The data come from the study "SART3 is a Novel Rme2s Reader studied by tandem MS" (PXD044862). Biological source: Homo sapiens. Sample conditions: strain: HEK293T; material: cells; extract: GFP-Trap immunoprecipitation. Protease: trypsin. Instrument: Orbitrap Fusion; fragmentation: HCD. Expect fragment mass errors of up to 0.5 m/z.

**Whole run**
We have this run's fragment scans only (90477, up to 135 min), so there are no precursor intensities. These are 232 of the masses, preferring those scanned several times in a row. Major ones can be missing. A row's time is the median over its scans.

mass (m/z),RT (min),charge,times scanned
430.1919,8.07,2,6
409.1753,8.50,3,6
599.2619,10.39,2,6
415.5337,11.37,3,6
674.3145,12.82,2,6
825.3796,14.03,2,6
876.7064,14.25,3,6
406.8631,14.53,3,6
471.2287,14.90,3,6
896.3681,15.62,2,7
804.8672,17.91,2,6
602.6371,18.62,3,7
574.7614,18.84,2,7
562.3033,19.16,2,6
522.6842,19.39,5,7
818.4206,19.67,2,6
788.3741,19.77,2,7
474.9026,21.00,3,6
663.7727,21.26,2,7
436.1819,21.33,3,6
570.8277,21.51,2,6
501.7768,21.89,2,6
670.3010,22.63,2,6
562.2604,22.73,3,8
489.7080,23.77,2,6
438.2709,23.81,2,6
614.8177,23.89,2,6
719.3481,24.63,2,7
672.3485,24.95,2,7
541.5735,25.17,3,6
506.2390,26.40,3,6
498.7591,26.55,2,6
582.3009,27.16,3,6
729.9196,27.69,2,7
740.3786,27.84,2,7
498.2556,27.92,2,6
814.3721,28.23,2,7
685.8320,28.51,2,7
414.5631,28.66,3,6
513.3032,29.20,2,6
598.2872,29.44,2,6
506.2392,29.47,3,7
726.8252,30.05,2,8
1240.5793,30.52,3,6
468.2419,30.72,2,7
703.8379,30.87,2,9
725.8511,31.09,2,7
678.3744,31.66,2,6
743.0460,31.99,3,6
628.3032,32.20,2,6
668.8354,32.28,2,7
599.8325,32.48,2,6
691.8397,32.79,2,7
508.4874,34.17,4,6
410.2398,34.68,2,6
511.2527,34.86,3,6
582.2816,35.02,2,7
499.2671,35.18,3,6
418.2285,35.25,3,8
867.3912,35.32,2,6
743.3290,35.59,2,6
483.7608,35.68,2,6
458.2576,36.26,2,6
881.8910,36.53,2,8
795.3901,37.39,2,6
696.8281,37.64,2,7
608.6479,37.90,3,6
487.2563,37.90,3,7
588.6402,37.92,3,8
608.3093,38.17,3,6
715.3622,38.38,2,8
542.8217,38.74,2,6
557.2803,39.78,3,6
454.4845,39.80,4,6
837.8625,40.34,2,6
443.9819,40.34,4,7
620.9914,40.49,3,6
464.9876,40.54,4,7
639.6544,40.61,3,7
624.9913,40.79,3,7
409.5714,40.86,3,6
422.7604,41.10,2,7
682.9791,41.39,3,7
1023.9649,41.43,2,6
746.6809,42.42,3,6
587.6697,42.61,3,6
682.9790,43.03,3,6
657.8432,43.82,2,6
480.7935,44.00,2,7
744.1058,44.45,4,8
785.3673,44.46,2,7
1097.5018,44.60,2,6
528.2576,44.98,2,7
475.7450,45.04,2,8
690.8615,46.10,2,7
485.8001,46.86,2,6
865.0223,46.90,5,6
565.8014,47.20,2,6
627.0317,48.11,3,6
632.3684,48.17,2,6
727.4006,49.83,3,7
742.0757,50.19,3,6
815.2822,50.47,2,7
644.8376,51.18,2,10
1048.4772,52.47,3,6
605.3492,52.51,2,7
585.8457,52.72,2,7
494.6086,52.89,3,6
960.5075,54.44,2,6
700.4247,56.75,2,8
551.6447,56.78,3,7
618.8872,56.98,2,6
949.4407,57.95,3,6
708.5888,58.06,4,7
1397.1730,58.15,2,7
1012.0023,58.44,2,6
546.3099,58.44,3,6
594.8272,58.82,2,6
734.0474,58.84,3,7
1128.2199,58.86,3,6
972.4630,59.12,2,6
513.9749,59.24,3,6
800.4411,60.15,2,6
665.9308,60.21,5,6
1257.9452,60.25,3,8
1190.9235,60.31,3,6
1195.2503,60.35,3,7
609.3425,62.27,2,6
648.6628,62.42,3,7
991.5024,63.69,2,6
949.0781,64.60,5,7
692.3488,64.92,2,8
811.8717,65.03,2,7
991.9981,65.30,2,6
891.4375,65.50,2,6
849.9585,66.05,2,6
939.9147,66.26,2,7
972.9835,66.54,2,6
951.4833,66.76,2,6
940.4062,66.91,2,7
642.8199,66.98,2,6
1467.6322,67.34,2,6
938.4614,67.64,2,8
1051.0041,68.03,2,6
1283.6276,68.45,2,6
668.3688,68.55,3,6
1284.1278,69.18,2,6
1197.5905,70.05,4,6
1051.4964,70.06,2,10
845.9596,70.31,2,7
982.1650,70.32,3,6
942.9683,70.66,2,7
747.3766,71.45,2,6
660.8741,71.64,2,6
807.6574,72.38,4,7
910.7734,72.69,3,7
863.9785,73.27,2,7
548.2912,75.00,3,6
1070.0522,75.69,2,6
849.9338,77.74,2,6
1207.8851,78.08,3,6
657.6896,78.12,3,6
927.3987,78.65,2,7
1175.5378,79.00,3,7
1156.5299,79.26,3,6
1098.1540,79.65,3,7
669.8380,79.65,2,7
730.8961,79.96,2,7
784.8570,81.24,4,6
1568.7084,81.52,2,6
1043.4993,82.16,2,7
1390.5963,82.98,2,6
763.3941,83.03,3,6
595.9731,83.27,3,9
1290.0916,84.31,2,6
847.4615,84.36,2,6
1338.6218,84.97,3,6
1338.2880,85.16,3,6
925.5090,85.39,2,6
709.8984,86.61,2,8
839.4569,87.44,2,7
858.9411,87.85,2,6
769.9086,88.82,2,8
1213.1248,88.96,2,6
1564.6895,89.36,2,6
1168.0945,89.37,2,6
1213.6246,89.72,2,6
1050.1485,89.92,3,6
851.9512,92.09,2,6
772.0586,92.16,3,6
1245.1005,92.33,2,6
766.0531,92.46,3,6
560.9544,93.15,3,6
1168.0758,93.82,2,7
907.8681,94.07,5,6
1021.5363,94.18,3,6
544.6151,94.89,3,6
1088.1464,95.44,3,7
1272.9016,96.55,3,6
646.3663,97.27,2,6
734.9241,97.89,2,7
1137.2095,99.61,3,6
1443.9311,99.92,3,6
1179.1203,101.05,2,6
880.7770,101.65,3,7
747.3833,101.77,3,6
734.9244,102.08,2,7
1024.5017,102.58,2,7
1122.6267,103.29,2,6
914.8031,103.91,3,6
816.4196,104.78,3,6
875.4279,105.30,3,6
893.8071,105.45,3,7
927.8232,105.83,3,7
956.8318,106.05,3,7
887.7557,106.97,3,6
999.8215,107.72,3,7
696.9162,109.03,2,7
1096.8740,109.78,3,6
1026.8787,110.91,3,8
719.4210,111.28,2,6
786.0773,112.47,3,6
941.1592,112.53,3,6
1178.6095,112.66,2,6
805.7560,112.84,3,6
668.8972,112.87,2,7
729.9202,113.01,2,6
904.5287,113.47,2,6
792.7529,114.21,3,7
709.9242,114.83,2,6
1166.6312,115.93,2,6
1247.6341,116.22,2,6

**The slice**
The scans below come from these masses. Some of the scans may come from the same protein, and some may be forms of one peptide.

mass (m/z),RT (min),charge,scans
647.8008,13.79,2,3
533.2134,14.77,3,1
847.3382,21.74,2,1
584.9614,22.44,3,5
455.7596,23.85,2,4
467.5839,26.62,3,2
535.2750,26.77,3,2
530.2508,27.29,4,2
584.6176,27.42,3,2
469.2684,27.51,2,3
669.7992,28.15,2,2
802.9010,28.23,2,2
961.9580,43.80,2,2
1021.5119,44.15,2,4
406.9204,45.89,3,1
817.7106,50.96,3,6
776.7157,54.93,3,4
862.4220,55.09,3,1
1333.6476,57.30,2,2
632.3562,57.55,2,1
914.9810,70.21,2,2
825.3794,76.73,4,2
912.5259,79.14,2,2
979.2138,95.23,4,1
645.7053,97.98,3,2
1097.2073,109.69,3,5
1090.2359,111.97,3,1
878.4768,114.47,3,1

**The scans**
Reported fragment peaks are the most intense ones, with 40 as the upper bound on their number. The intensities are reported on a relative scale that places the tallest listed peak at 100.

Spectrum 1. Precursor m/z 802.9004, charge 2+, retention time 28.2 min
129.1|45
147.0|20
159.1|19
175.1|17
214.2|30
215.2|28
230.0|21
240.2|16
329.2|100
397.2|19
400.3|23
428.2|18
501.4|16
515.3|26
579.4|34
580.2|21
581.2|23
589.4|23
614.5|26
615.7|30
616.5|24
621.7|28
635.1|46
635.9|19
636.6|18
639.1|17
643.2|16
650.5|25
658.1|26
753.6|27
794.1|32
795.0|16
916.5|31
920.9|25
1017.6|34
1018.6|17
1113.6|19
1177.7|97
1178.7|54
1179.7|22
Putative IDs:
  VNDVC[+57.0215]TN[+0.9840]GQDLIKK | 85%
  VNDVC[+57.0215]TNGQ[+0.9840]DLIKK | 10%
Same sequence; the site is what is uncertain.
Annotation for the first candidate: y1 = 147.0, y4 = 501.4, y5 = 616.5, y8 = 916.5, y9 = 1017.6, y10 = 1177.7, y10^2 = 589.4, y11^2 = 639.1, y13^2 = 753.6, b2 = 214.2, b3 = 329.2, b4 = 428.2, y1-H2O = 129.1, a4 = 400.3, precursor-H2O^2 = 794.1, y9 M+1 = 1018.6, y10 M+1 = 1178.7

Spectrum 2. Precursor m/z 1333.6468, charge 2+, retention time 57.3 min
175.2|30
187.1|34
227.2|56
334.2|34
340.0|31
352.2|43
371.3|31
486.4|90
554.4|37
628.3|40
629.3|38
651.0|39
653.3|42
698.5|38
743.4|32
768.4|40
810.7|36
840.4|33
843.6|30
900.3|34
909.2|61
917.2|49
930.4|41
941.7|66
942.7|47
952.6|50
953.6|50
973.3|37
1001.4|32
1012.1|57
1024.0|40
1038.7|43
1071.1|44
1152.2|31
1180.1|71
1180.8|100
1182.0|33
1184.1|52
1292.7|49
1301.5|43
Putative IDs:
  DALPEYSTFDVNM[+15.9949]KPVVQEPNQK via the M+1 peak | 55%
  YC[+57.0215]PRSASQGALTSPSVSFSNHRTR | 15%
More than one sequence is compatible with the scan.
Annotation for the first candidate: y4 = 486.4, y6 = 743.4, y8 = 941.7, y9 = 1038.7, b2 = 187.1, y3-H2O = 371.3, y8 M+1 = 942.7

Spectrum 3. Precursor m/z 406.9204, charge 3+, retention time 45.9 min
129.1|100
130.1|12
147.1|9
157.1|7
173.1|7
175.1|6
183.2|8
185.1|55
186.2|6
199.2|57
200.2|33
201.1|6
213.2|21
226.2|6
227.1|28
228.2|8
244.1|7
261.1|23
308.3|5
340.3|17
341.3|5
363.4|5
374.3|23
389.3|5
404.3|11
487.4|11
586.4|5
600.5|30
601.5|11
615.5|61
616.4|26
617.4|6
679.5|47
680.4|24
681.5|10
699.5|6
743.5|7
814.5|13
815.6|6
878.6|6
Putative IDs:
  ILIAKPIM[+15.9949]FR via the M+1 peak | 50%
  LLLAKEEFKK | 15%
More than one sequence is compatible with the scan.
Annotation for the first candidate: y1 = 175.1, y5 = 679.5, y6^2 = 404.3, b2 = 227.1, y1-H2O = 157.1, b5-H2O^2 = 261.1, a2 = 199.2, b3 or y5^2 = 340.3, y5 M+1 = 680.4

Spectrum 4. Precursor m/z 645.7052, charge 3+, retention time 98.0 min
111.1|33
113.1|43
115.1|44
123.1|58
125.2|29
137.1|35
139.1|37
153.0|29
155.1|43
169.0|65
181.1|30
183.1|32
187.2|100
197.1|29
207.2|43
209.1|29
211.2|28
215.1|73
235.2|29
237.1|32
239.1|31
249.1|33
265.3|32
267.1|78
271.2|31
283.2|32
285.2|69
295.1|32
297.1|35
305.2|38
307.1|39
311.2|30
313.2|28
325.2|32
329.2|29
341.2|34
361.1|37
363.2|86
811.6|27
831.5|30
Putative IDs:
  TLVTQNSGVEALIHAILR | 60%
Annotation: y15^2 = 811.6, b2 = 215.1, b6^2 = 329.2, b2-H2O = 197.1, a2 = 187.2

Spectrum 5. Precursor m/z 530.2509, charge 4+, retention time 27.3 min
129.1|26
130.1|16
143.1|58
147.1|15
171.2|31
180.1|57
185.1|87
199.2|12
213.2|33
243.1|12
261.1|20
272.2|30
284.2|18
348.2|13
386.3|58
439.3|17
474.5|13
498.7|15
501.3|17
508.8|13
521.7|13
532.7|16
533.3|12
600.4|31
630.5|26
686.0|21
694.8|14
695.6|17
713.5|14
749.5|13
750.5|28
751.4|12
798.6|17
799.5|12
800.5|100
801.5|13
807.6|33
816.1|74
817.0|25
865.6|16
Putative IDs: none found

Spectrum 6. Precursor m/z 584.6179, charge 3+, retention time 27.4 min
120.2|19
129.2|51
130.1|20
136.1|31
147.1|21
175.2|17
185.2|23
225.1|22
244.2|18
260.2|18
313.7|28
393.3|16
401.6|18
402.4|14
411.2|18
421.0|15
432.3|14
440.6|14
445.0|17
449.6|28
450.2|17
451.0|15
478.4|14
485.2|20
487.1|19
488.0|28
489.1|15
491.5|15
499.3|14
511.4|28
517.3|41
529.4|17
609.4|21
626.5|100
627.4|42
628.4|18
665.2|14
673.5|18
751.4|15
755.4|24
Putative IDs:
  SHSVPENM[+15.9949]VEPPLSGR | 99%
Annotation: y1 = 175.2, y4 = 432.3, y5 = 529.4, y6 = 626.5, y6^2 = 313.7, y7 = 755.4, b2 = 225.1, b4 = 411.2, b7 = 751.4, b8^2 = 449.6, b9^2 = 499.3, y5-H2O = 511.4, y6-NH3 or a6 = 609.4, y6 M+1 = 627.4

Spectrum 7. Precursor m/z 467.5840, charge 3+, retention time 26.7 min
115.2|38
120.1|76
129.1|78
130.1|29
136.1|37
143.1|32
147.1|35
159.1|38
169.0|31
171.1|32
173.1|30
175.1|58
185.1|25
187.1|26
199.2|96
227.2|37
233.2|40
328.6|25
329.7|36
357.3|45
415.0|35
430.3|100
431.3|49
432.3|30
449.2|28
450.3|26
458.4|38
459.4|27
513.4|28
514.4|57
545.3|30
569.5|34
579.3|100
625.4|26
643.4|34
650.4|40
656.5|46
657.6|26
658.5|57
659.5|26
Putative IDs:
  TQSPESLLDIAAR | 98%
Annotation: y1 = 175.1, y4 = 430.3, y5 = 545.3, y6 = 658.5, y6^2 = 329.7, y12^2 = 650.4, y6 M+1 = 659.5

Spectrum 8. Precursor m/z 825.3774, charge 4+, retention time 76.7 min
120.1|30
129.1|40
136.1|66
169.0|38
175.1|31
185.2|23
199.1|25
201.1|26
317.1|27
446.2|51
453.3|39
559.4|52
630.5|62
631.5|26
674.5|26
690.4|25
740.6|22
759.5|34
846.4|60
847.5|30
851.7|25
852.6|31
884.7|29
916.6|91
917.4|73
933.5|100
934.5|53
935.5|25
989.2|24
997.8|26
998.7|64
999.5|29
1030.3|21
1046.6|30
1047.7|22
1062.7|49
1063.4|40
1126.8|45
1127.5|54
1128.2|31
Putative IDs:
  AKVDEFPLC[+57.0215]GHM[+15.9949]VSDEYEQ[+0.9840]LSSEALEAAR | 70%
  AKVDEFPLC[+57.0215]GHM[+15.9949]VSDEYEQLSSEALEAAR via the M+1 peak | 5%
The 1 Da shift has two readings: isotope or deamidation.
Annotation for the first candidate: y1 = 175.1, y3 = 317.1, y4 = 446.2, y5 = 559.4, y6 = 630.5, y7 = 759.5, y8 = 846.4, y9 = 933.5, y10 = 1046.6, b6 = 690.4, b16^2 = 916.6, b17^2 = 997.8, b18^2 = 1062.7, b19^2 = 1126.8, imm(F) = 120.1, imm(Y) = 136.1, y6 M+1 = 631.5, y8 M+1 = 847.5, y9 M+1 = 934.5, y10 M+1 = 1047.7

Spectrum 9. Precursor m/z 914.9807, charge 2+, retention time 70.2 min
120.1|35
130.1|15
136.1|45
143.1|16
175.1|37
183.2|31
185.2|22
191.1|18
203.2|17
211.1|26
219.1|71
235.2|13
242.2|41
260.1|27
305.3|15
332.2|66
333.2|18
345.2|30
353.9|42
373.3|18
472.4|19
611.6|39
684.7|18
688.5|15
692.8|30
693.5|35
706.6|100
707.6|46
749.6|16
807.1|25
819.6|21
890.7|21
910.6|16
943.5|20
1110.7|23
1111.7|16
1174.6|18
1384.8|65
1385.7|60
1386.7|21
Putative IDs:
  AFLLPLNQEDNTNLAR | 90%
Annotation: y1 = 175.1, y6 = 688.5, y10 = 1174.6, y12 = 1384.8, y12^2 = 692.8, y13^2 = 749.6, b2 = 219.1, b3 = 332.2, a2 = 191.1, imm(F) = 120.1, y12 M+1 = 1385.7

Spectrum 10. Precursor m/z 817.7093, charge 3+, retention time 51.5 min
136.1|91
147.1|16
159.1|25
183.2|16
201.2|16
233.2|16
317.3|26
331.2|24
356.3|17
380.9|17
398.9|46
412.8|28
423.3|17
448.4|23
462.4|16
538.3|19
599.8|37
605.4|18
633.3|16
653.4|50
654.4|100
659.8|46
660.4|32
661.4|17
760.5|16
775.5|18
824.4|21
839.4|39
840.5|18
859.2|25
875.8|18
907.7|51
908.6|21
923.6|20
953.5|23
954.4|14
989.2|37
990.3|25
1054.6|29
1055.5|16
Putative IDs: unidentified

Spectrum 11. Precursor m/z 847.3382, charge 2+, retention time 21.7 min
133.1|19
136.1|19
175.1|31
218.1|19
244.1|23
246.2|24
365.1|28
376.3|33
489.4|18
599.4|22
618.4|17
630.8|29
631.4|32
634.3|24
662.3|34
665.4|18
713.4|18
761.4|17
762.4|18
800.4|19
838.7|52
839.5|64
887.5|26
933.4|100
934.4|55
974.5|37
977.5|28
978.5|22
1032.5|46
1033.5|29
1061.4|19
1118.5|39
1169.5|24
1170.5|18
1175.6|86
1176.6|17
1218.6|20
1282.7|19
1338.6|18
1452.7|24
Putative IDs:
  C[+57.0215]GFC[+57.0215]HVGEEENEAR | 99%
Annotation: y1 = 175.1, y2 = 246.2, y4 = 489.4, y5 = 618.4, y8 = 933.4, y9 = 1032.5, y10 = 1169.5, y11^2 = 665.4, b2 = 218.1, b3 = 365.1, b5 = 662.3, b6 = 761.4, b7-H2O = 800.4, a1 = 133.1, a5 = 634.3, precursor-H2O^2 = 838.7, y8 M+1 = 934.4, y9 M+1 = 1033.5, y10 M+1 = 1170.5

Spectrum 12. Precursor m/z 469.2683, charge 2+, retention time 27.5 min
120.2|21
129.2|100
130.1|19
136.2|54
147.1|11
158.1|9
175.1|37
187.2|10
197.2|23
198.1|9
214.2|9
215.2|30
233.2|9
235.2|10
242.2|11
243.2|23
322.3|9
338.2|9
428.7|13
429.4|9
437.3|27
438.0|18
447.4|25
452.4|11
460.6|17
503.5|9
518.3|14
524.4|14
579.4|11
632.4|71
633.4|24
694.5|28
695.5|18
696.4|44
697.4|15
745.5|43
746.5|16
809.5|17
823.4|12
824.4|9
Putative IDs:
  KINFLM[+15.9949]R | 99%
Annotation: y1 = 175.1, y2 = 322.3, y5 = 696.4, y6 = 809.5, b2 = 242.2, b4 = 503.5, y1-NH3 = 158.1, b3-H2O = 338.2, b6-H2O = 745.5, a2 = 214.2, precursor-H2O^2 = 460.6, imm(F) = 120.2, y5 M+1 = 697.4, b6-H2O M+1 = 746.5

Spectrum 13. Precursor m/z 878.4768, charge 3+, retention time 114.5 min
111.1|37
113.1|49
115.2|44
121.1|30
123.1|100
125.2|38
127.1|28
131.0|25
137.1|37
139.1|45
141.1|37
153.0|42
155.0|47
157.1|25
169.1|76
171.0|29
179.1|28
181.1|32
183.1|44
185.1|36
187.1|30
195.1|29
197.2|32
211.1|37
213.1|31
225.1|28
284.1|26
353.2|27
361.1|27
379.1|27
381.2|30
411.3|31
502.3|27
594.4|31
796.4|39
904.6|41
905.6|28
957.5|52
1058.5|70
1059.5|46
Putative IDs: no confident match

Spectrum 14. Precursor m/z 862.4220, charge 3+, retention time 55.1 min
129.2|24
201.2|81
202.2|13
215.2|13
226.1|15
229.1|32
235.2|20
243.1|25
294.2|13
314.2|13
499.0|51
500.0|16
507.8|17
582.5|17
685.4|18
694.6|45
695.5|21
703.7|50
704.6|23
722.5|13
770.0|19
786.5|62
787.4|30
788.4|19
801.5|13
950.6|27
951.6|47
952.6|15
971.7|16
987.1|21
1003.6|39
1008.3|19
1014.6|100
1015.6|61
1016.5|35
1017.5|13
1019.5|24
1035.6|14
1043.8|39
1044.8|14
Putative IDs: no reliable match

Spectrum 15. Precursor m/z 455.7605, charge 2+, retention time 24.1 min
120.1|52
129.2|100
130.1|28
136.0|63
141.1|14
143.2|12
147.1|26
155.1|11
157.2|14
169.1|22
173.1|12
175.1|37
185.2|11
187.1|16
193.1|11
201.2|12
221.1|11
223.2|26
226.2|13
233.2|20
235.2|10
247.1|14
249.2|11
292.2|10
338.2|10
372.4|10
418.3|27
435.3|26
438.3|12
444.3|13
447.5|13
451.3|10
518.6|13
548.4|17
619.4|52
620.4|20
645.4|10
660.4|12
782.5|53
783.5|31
Putative IDs:
  KYALPYR | 99%
Annotation: y1 = 175.1, y2 = 338.2, y3 = 435.3, y4 = 548.4, y5 = 619.4, y6 = 782.5, b2 = 292.2, y1-H2O = 157.2, y3-NH3 = 418.3, imm(Y) = 136.0, y5 M+1 = 620.4, y6 M+1 = 783.5

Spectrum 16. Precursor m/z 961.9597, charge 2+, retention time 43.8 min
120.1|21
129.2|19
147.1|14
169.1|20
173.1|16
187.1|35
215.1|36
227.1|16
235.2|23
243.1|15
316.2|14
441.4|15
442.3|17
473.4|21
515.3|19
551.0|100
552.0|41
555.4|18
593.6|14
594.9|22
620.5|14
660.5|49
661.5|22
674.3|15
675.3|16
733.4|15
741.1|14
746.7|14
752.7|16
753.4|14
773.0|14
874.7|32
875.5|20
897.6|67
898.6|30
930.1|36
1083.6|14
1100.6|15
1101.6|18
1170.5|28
Putative IDs: no reliable match

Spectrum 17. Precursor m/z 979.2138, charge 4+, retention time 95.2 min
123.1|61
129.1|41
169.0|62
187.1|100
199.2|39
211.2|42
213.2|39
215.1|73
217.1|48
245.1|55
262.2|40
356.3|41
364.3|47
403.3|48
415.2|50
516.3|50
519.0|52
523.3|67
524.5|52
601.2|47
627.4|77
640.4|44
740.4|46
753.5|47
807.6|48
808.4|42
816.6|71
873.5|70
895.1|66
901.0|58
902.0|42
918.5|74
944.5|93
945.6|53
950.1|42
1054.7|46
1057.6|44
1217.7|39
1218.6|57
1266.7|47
Putative IDs:
  NM[+15.9949]QEPIALHEM[+15.9949]DTSNGVLLPFYDPDTSIIYLC[+57.0215]GK | 90%
Annotation: y3 = 364.3, y5 = 640.4, y6 = 753.5, y9 = 1054.7, y11 = 1266.7, y18^2 = 1057.6, y32^3 = 1218.6, b2 = 262.2, b16^2 = 901.0, y1-H2O = 129.1

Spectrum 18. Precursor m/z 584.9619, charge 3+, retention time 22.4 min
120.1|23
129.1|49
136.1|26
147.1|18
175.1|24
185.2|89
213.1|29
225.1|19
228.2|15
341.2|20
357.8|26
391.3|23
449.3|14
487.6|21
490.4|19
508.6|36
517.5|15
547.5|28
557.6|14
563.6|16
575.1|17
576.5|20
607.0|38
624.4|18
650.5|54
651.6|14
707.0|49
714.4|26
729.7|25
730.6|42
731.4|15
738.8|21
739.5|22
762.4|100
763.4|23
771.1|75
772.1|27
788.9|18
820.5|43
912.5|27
Putative IDs:
  IVQLSHVM[+15.9949]DSHVSER | 99%
Annotation: y1 = 175.1, y3 = 391.3, y4 = 490.4, y6 = 714.4, y6^2 = 357.8, y10^2 = 607.0, y11^2 = 650.5, y12^2 = 707.0, y13^2 = 771.1, y14^2 = 820.5, y14^3 = 547.5, b2 = 213.1, b3 = 341.2, a2 = 185.2

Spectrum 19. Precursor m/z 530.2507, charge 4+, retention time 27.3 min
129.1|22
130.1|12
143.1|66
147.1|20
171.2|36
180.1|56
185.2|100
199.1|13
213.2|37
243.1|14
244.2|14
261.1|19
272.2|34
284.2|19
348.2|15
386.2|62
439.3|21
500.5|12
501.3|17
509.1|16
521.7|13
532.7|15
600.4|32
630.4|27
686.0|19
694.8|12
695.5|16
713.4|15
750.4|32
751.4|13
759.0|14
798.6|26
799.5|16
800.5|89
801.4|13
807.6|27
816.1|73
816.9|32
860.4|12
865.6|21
Putative IDs:
  RQDSLESMKFGDSNTVM[+15.9949]R via the M+1 peak | 30%
Annotation: y9^2 = 521.7, y12^2 = 694.8, y14^2 = 816.1, b2^2 = 143.1, b4^2 = 244.2, b5 = 600.4, b14^2 = 798.6, b14^3 = 532.7, y12-H2O^2 = 686.0, a1 = 129.1

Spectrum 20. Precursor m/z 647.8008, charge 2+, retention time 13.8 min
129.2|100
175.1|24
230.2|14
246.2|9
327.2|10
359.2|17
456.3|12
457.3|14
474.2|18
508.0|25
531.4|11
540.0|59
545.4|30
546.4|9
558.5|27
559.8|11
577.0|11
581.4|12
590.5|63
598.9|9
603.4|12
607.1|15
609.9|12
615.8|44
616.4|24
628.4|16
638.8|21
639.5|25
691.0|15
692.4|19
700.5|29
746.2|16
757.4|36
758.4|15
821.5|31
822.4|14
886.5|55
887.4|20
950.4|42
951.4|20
Putative IDs:
  DTKEEM[+15.9949]GELAR | 99%
Annotation: y1 = 175.1, y2 = 246.2, y3 = 359.2, y5 = 545.4, y6 = 692.4, y7 = 821.5, y8 = 950.4, y9^2 = 540.0, y10^2 = 590.5, b4 = 474.2, b5 = 603.4, b3-H2O = 327.2, b4-H2O = 456.3, b4-NH3 = 457.3, precursor-H2O^2 = 638.8, y5 M+1 = 546.4, y7 M+1 = 822.4, y8 M+1 = 951.4

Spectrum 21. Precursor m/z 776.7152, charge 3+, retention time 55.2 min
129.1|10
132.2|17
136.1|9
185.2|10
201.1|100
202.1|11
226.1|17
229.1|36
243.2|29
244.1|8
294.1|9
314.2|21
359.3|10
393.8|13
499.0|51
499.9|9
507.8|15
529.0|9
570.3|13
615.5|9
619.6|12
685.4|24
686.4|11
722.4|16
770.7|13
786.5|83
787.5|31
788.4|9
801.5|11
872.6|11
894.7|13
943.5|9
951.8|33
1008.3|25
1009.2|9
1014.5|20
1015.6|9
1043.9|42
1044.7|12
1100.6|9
Putative IDs:
  NQALNTDNYGHDLASVQALQR | 99%
Annotation: y5 = 615.5, y7 = 801.5, y8 = 872.6, y10 = 1100.6, y11^2 = 619.6, y14^2 = 786.5, y16^2 = 894.7, y17^2 = 951.8, y18^2 = 1008.3, y19^2 = 1043.9, b2 = 243.2, b3 = 314.2, b2-NH3 = 226.1, imm(Y) = 136.1

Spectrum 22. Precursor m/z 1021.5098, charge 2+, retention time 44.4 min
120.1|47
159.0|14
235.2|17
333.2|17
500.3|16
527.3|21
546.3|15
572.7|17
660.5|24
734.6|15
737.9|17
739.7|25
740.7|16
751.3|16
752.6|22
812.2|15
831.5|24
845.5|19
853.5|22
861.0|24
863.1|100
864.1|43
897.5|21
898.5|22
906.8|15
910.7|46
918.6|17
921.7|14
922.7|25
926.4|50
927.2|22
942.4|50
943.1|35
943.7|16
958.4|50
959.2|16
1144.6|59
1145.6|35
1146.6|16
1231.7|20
Putative IDs: unknown

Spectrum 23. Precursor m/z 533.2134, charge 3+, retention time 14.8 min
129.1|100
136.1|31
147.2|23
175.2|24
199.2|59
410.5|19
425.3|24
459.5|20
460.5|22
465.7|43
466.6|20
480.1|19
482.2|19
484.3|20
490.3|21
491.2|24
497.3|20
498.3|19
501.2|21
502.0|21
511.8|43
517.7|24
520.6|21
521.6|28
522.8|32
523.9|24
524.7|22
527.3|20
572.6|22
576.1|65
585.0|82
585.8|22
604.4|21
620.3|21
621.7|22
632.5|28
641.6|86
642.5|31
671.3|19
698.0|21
Putative IDs:
  M[+15.9949]QDYNKDDM[+15.9949]SYR | 90%
Annotation: y1 = 175.2, y3 = 425.3, y7^2 = 465.7, y8^2 = 522.8, y9^2 = 604.4, precursor-H2O^3 = 527.3, imm(Y) = 136.1

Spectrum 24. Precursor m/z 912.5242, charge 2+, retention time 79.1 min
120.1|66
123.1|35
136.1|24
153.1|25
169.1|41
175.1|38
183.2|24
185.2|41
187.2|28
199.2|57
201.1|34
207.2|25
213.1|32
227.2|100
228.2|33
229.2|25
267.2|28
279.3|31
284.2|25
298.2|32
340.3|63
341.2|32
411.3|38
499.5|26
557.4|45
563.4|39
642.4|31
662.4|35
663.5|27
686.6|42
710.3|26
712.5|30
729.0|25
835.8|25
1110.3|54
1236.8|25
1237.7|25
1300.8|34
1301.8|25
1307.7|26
Putative IDs:
  LIILAN[+0.9840]GGPQALVQIM[+15.9949]R | 60%
Annotation: y1 = 175.1, y4 = 563.4, y5 = 662.4, y12 = 1300.8, y13^2 = 686.6, b2 = 227.2, b3 = 340.3, a2 = 199.2, y12 M+1 = 1301.8

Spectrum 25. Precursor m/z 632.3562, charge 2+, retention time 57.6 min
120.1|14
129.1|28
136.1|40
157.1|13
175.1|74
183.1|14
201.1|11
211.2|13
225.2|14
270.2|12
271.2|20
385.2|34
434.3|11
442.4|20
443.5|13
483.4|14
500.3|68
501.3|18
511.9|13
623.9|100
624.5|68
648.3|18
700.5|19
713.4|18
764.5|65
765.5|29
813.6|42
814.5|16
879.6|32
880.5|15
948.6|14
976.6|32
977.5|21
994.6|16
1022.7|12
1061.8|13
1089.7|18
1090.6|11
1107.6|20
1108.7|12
Putative IDs:
  RLDDSLLYLR | 99%
Annotation: y1 = 175.1, y6 = 764.5, y7 = 879.6, y8 = 994.6, y9 = 1107.6, b2 = 270.2, b3 = 385.2, b4 = 500.3, b6 = 700.5, b7 = 813.6, b8 = 976.6, b9 = 1089.7, y2-NH3 = 271.2, y3-NH3 = 434.3, b4-NH3 = 483.4, a1 = 129.1, imm(Y) = 136.1, b4 M+1 = 501.3, y6 M+1 = 765.5, b7 M+1 = 814.5, y7 M+1 = 880.5, y9 M+1 = 1108.7

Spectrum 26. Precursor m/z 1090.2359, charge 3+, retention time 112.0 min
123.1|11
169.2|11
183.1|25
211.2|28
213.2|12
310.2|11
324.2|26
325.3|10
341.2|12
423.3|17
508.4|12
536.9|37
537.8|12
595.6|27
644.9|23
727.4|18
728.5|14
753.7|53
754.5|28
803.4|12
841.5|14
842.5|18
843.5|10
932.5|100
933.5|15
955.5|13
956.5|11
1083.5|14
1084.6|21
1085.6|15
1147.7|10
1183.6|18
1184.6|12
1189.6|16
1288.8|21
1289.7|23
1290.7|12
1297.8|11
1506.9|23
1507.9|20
Putative IDs:
  TALKDPGAVDLEKVANVIVDHSLQDC[+57.0215]VFSK | 15%
  NLEALALDLM[+15.9949]EPEQAVDLTLPKVEAMNKR via the M+1 peak | 15%
Annotation for the first candidate: y9 = 1083.5, b16-NH3^2 or b16-H2O^2 = 803.4

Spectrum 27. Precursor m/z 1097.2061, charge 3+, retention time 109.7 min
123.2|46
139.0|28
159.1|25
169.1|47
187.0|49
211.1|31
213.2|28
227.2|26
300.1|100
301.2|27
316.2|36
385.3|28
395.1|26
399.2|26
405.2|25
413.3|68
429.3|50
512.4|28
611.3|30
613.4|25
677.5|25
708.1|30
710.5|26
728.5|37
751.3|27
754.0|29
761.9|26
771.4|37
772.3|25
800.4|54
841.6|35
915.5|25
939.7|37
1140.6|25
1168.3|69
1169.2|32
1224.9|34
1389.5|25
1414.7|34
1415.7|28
Putative IDs:
  ADIIVSELLGSFADNELSPEC[+57.0215]LDGAQHFLK via the M+1 peak | 50%
  ADIIVSELLGSFADN[+0.9840]ELSPEC[+57.0215]LDGAQHFLK | 35%
The 1 Da shift has two readings: isotope or deamidation.
Annotation for the first candidate: y7 = 800.4, y8 = 915.5, y12 = 1414.7, y12^2 = 708.1, y13^2 = 751.3, y21^2 = 1168.3, y22^2 = 1224.9, y25^2 = 1389.5, b2 = 187.0, b3 = 300.1, b4 = 413.3, b5 = 512.4, b7 = 728.5, b8 = 841.6, b2-H2O = 169.1, b7-H2O = 710.5, a2 = 159.1, a4 = 385.3, y12 M+1 = 1415.7

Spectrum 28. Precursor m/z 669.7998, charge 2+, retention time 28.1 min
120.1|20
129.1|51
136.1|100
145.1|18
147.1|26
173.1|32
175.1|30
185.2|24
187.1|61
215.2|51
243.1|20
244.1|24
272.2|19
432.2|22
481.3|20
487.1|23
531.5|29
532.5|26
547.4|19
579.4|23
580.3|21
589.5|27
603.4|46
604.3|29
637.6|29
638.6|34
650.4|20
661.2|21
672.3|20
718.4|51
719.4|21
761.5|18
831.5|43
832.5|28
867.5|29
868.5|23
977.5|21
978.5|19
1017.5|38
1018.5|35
Putative IDs:
  TGYGELN[+0.9840]GNAGER | 75%
  TGYGELNGN[+0.9840]AGER | 20%
Same sequence; the site is what is uncertain.
Annotation for the first candidate: y1 = 175.1, y4 = 432.2, y6 = 603.4, y7 = 718.4, y8 = 831.5, y10 = 1017.5, b10 = 978.5, precursor-H2O^2 = 661.2, imm(Y) = 136.1, y8 M+1 = 832.5

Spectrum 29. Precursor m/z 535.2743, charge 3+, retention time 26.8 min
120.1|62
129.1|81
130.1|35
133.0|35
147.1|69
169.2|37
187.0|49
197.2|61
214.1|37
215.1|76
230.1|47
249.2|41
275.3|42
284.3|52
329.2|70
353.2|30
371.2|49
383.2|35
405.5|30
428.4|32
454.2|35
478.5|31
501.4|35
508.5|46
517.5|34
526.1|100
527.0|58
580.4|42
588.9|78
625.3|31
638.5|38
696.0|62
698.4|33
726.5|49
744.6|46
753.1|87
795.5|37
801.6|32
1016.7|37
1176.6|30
Relative to scan 1, this peptide measures about 0.99 Da lighter. The peaks in common include scan 1's b2, b3, y1, y4 and y10^2.
Putative IDs:
  VNDVC[+57.0215]TNGQDLIKK | 99%
Annotation: y1 = 147.1, y2 = 275.3, y4 = 501.4, y6 = 744.6, y7 = 801.6, y9 = 1016.7, y10 = 1176.6, y10^2 = 588.9, y11^2 = 638.5, y12^2 = 696.0, y13^2 = 753.1, b2 = 214.1, b3 = 329.2

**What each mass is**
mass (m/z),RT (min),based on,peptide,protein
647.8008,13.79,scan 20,DTKEEM[+15.9949]GELAR,MYO18A
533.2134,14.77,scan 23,M[+15.9949]QDYNKDDM[+15.9949]SYR,LMO7
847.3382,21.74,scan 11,C[+57.0215]GFC[+57.0215]HVGEEENEAR,PHF6
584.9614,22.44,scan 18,IVQLSHVM[+15.9949]DSHVSER,PLEKHG3
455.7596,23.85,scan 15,KYALPYR,BYSL
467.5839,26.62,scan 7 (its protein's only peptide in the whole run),TQSPESLLDIAAR,ZSWIM6 (rests on one peptide)
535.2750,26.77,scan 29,VNDVC[+57.0215]TNGQDLIKK,SPTAN1
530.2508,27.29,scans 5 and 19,RQDSLESMKFGDSNTVM[+15.9949]R via the M+1 peak (only a guess),"DSP, if the peptide is right"
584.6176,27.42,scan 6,SHSVPENM[+15.9949]VEPPLSGR,PLEKHG3
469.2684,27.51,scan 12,KINFLM[+15.9949]R,MRPS21
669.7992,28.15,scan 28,TGYGELN[+0.9840]GNAGER (site uncertain),NUFIP2
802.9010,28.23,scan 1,VNDVC[+57.0215]TN[+0.9840]GQDLIKK (site uncertain),SPTAN1
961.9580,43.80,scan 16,unknown,-
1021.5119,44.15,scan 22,unknown,-
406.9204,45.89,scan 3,ILIAKPIM[+15.9949]FR via the M+1 peak (only a guess),"G3BP2, if the peptide is right"
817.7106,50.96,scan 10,unknown,-
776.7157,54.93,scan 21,NQALNTDNYGHDLASVQALQR,SPTAN1
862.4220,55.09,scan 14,unknown,-
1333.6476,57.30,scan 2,DALPEYSTFDVNM[+15.9949]KPVVQEPNQK via the M+1 peak (uncertain),"MRPL19, if the peptide is right"
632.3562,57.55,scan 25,RLDDSLLYLR,MRPL19
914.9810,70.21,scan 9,AFLLPLNQEDNTNLAR,PRMT5
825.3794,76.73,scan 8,AKVDEFPLC[+57.0215]GHM[+15.9949]VSDEYEQ[+0.9840]LSSEALEAAR (uncertain),"RPL10, if the peptide is right"
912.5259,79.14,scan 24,LIILAN[+0.9840]GGPQALVQIM[+15.9949]R (uncertain),"JUP, if the peptide is right"
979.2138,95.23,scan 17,NM[+15.9949]QEPIALHEM[+15.9949]DTSNGVLLPFYDPDTSIIYLC[+57.0215]GK,CORO1C
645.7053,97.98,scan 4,TLVTQNSGVEALIHAILR (uncertain),"JUP, if the peptide is right"
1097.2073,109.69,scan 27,ADIIVSELLGSFADNELSPEC[+57.0215]LDGAQHFLK via the M+1 peak (uncertain),PRMT5
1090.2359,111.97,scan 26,TALKDPGAVDLEKVANVIVDHSLQDC[+57.0215]VFSK (only a guess),-
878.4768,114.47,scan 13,unknown,-

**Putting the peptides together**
- Scans 1, 21 and 29: 2 peptides of Spectrin alpha chain, non-erythrocytic 1 (SPTAN1, Q13813). These scans cover residues 1253-1273 and 1926-1939 of its 2472 residues.
- Scans 6 and 18: 2 peptides of Pleckstrin homology domain-containing family G member 3 (PLEKHG3, A1L390). These scans cover residues 907-921 and 1079-1094 of its 1219 residues.
- Scans 9 and 27: 2 peptides of Protein arginine N-methyltransferase 5 (PRMT5, O14744). These scans cover residues 121-136 and 429-458 of its 637 residues.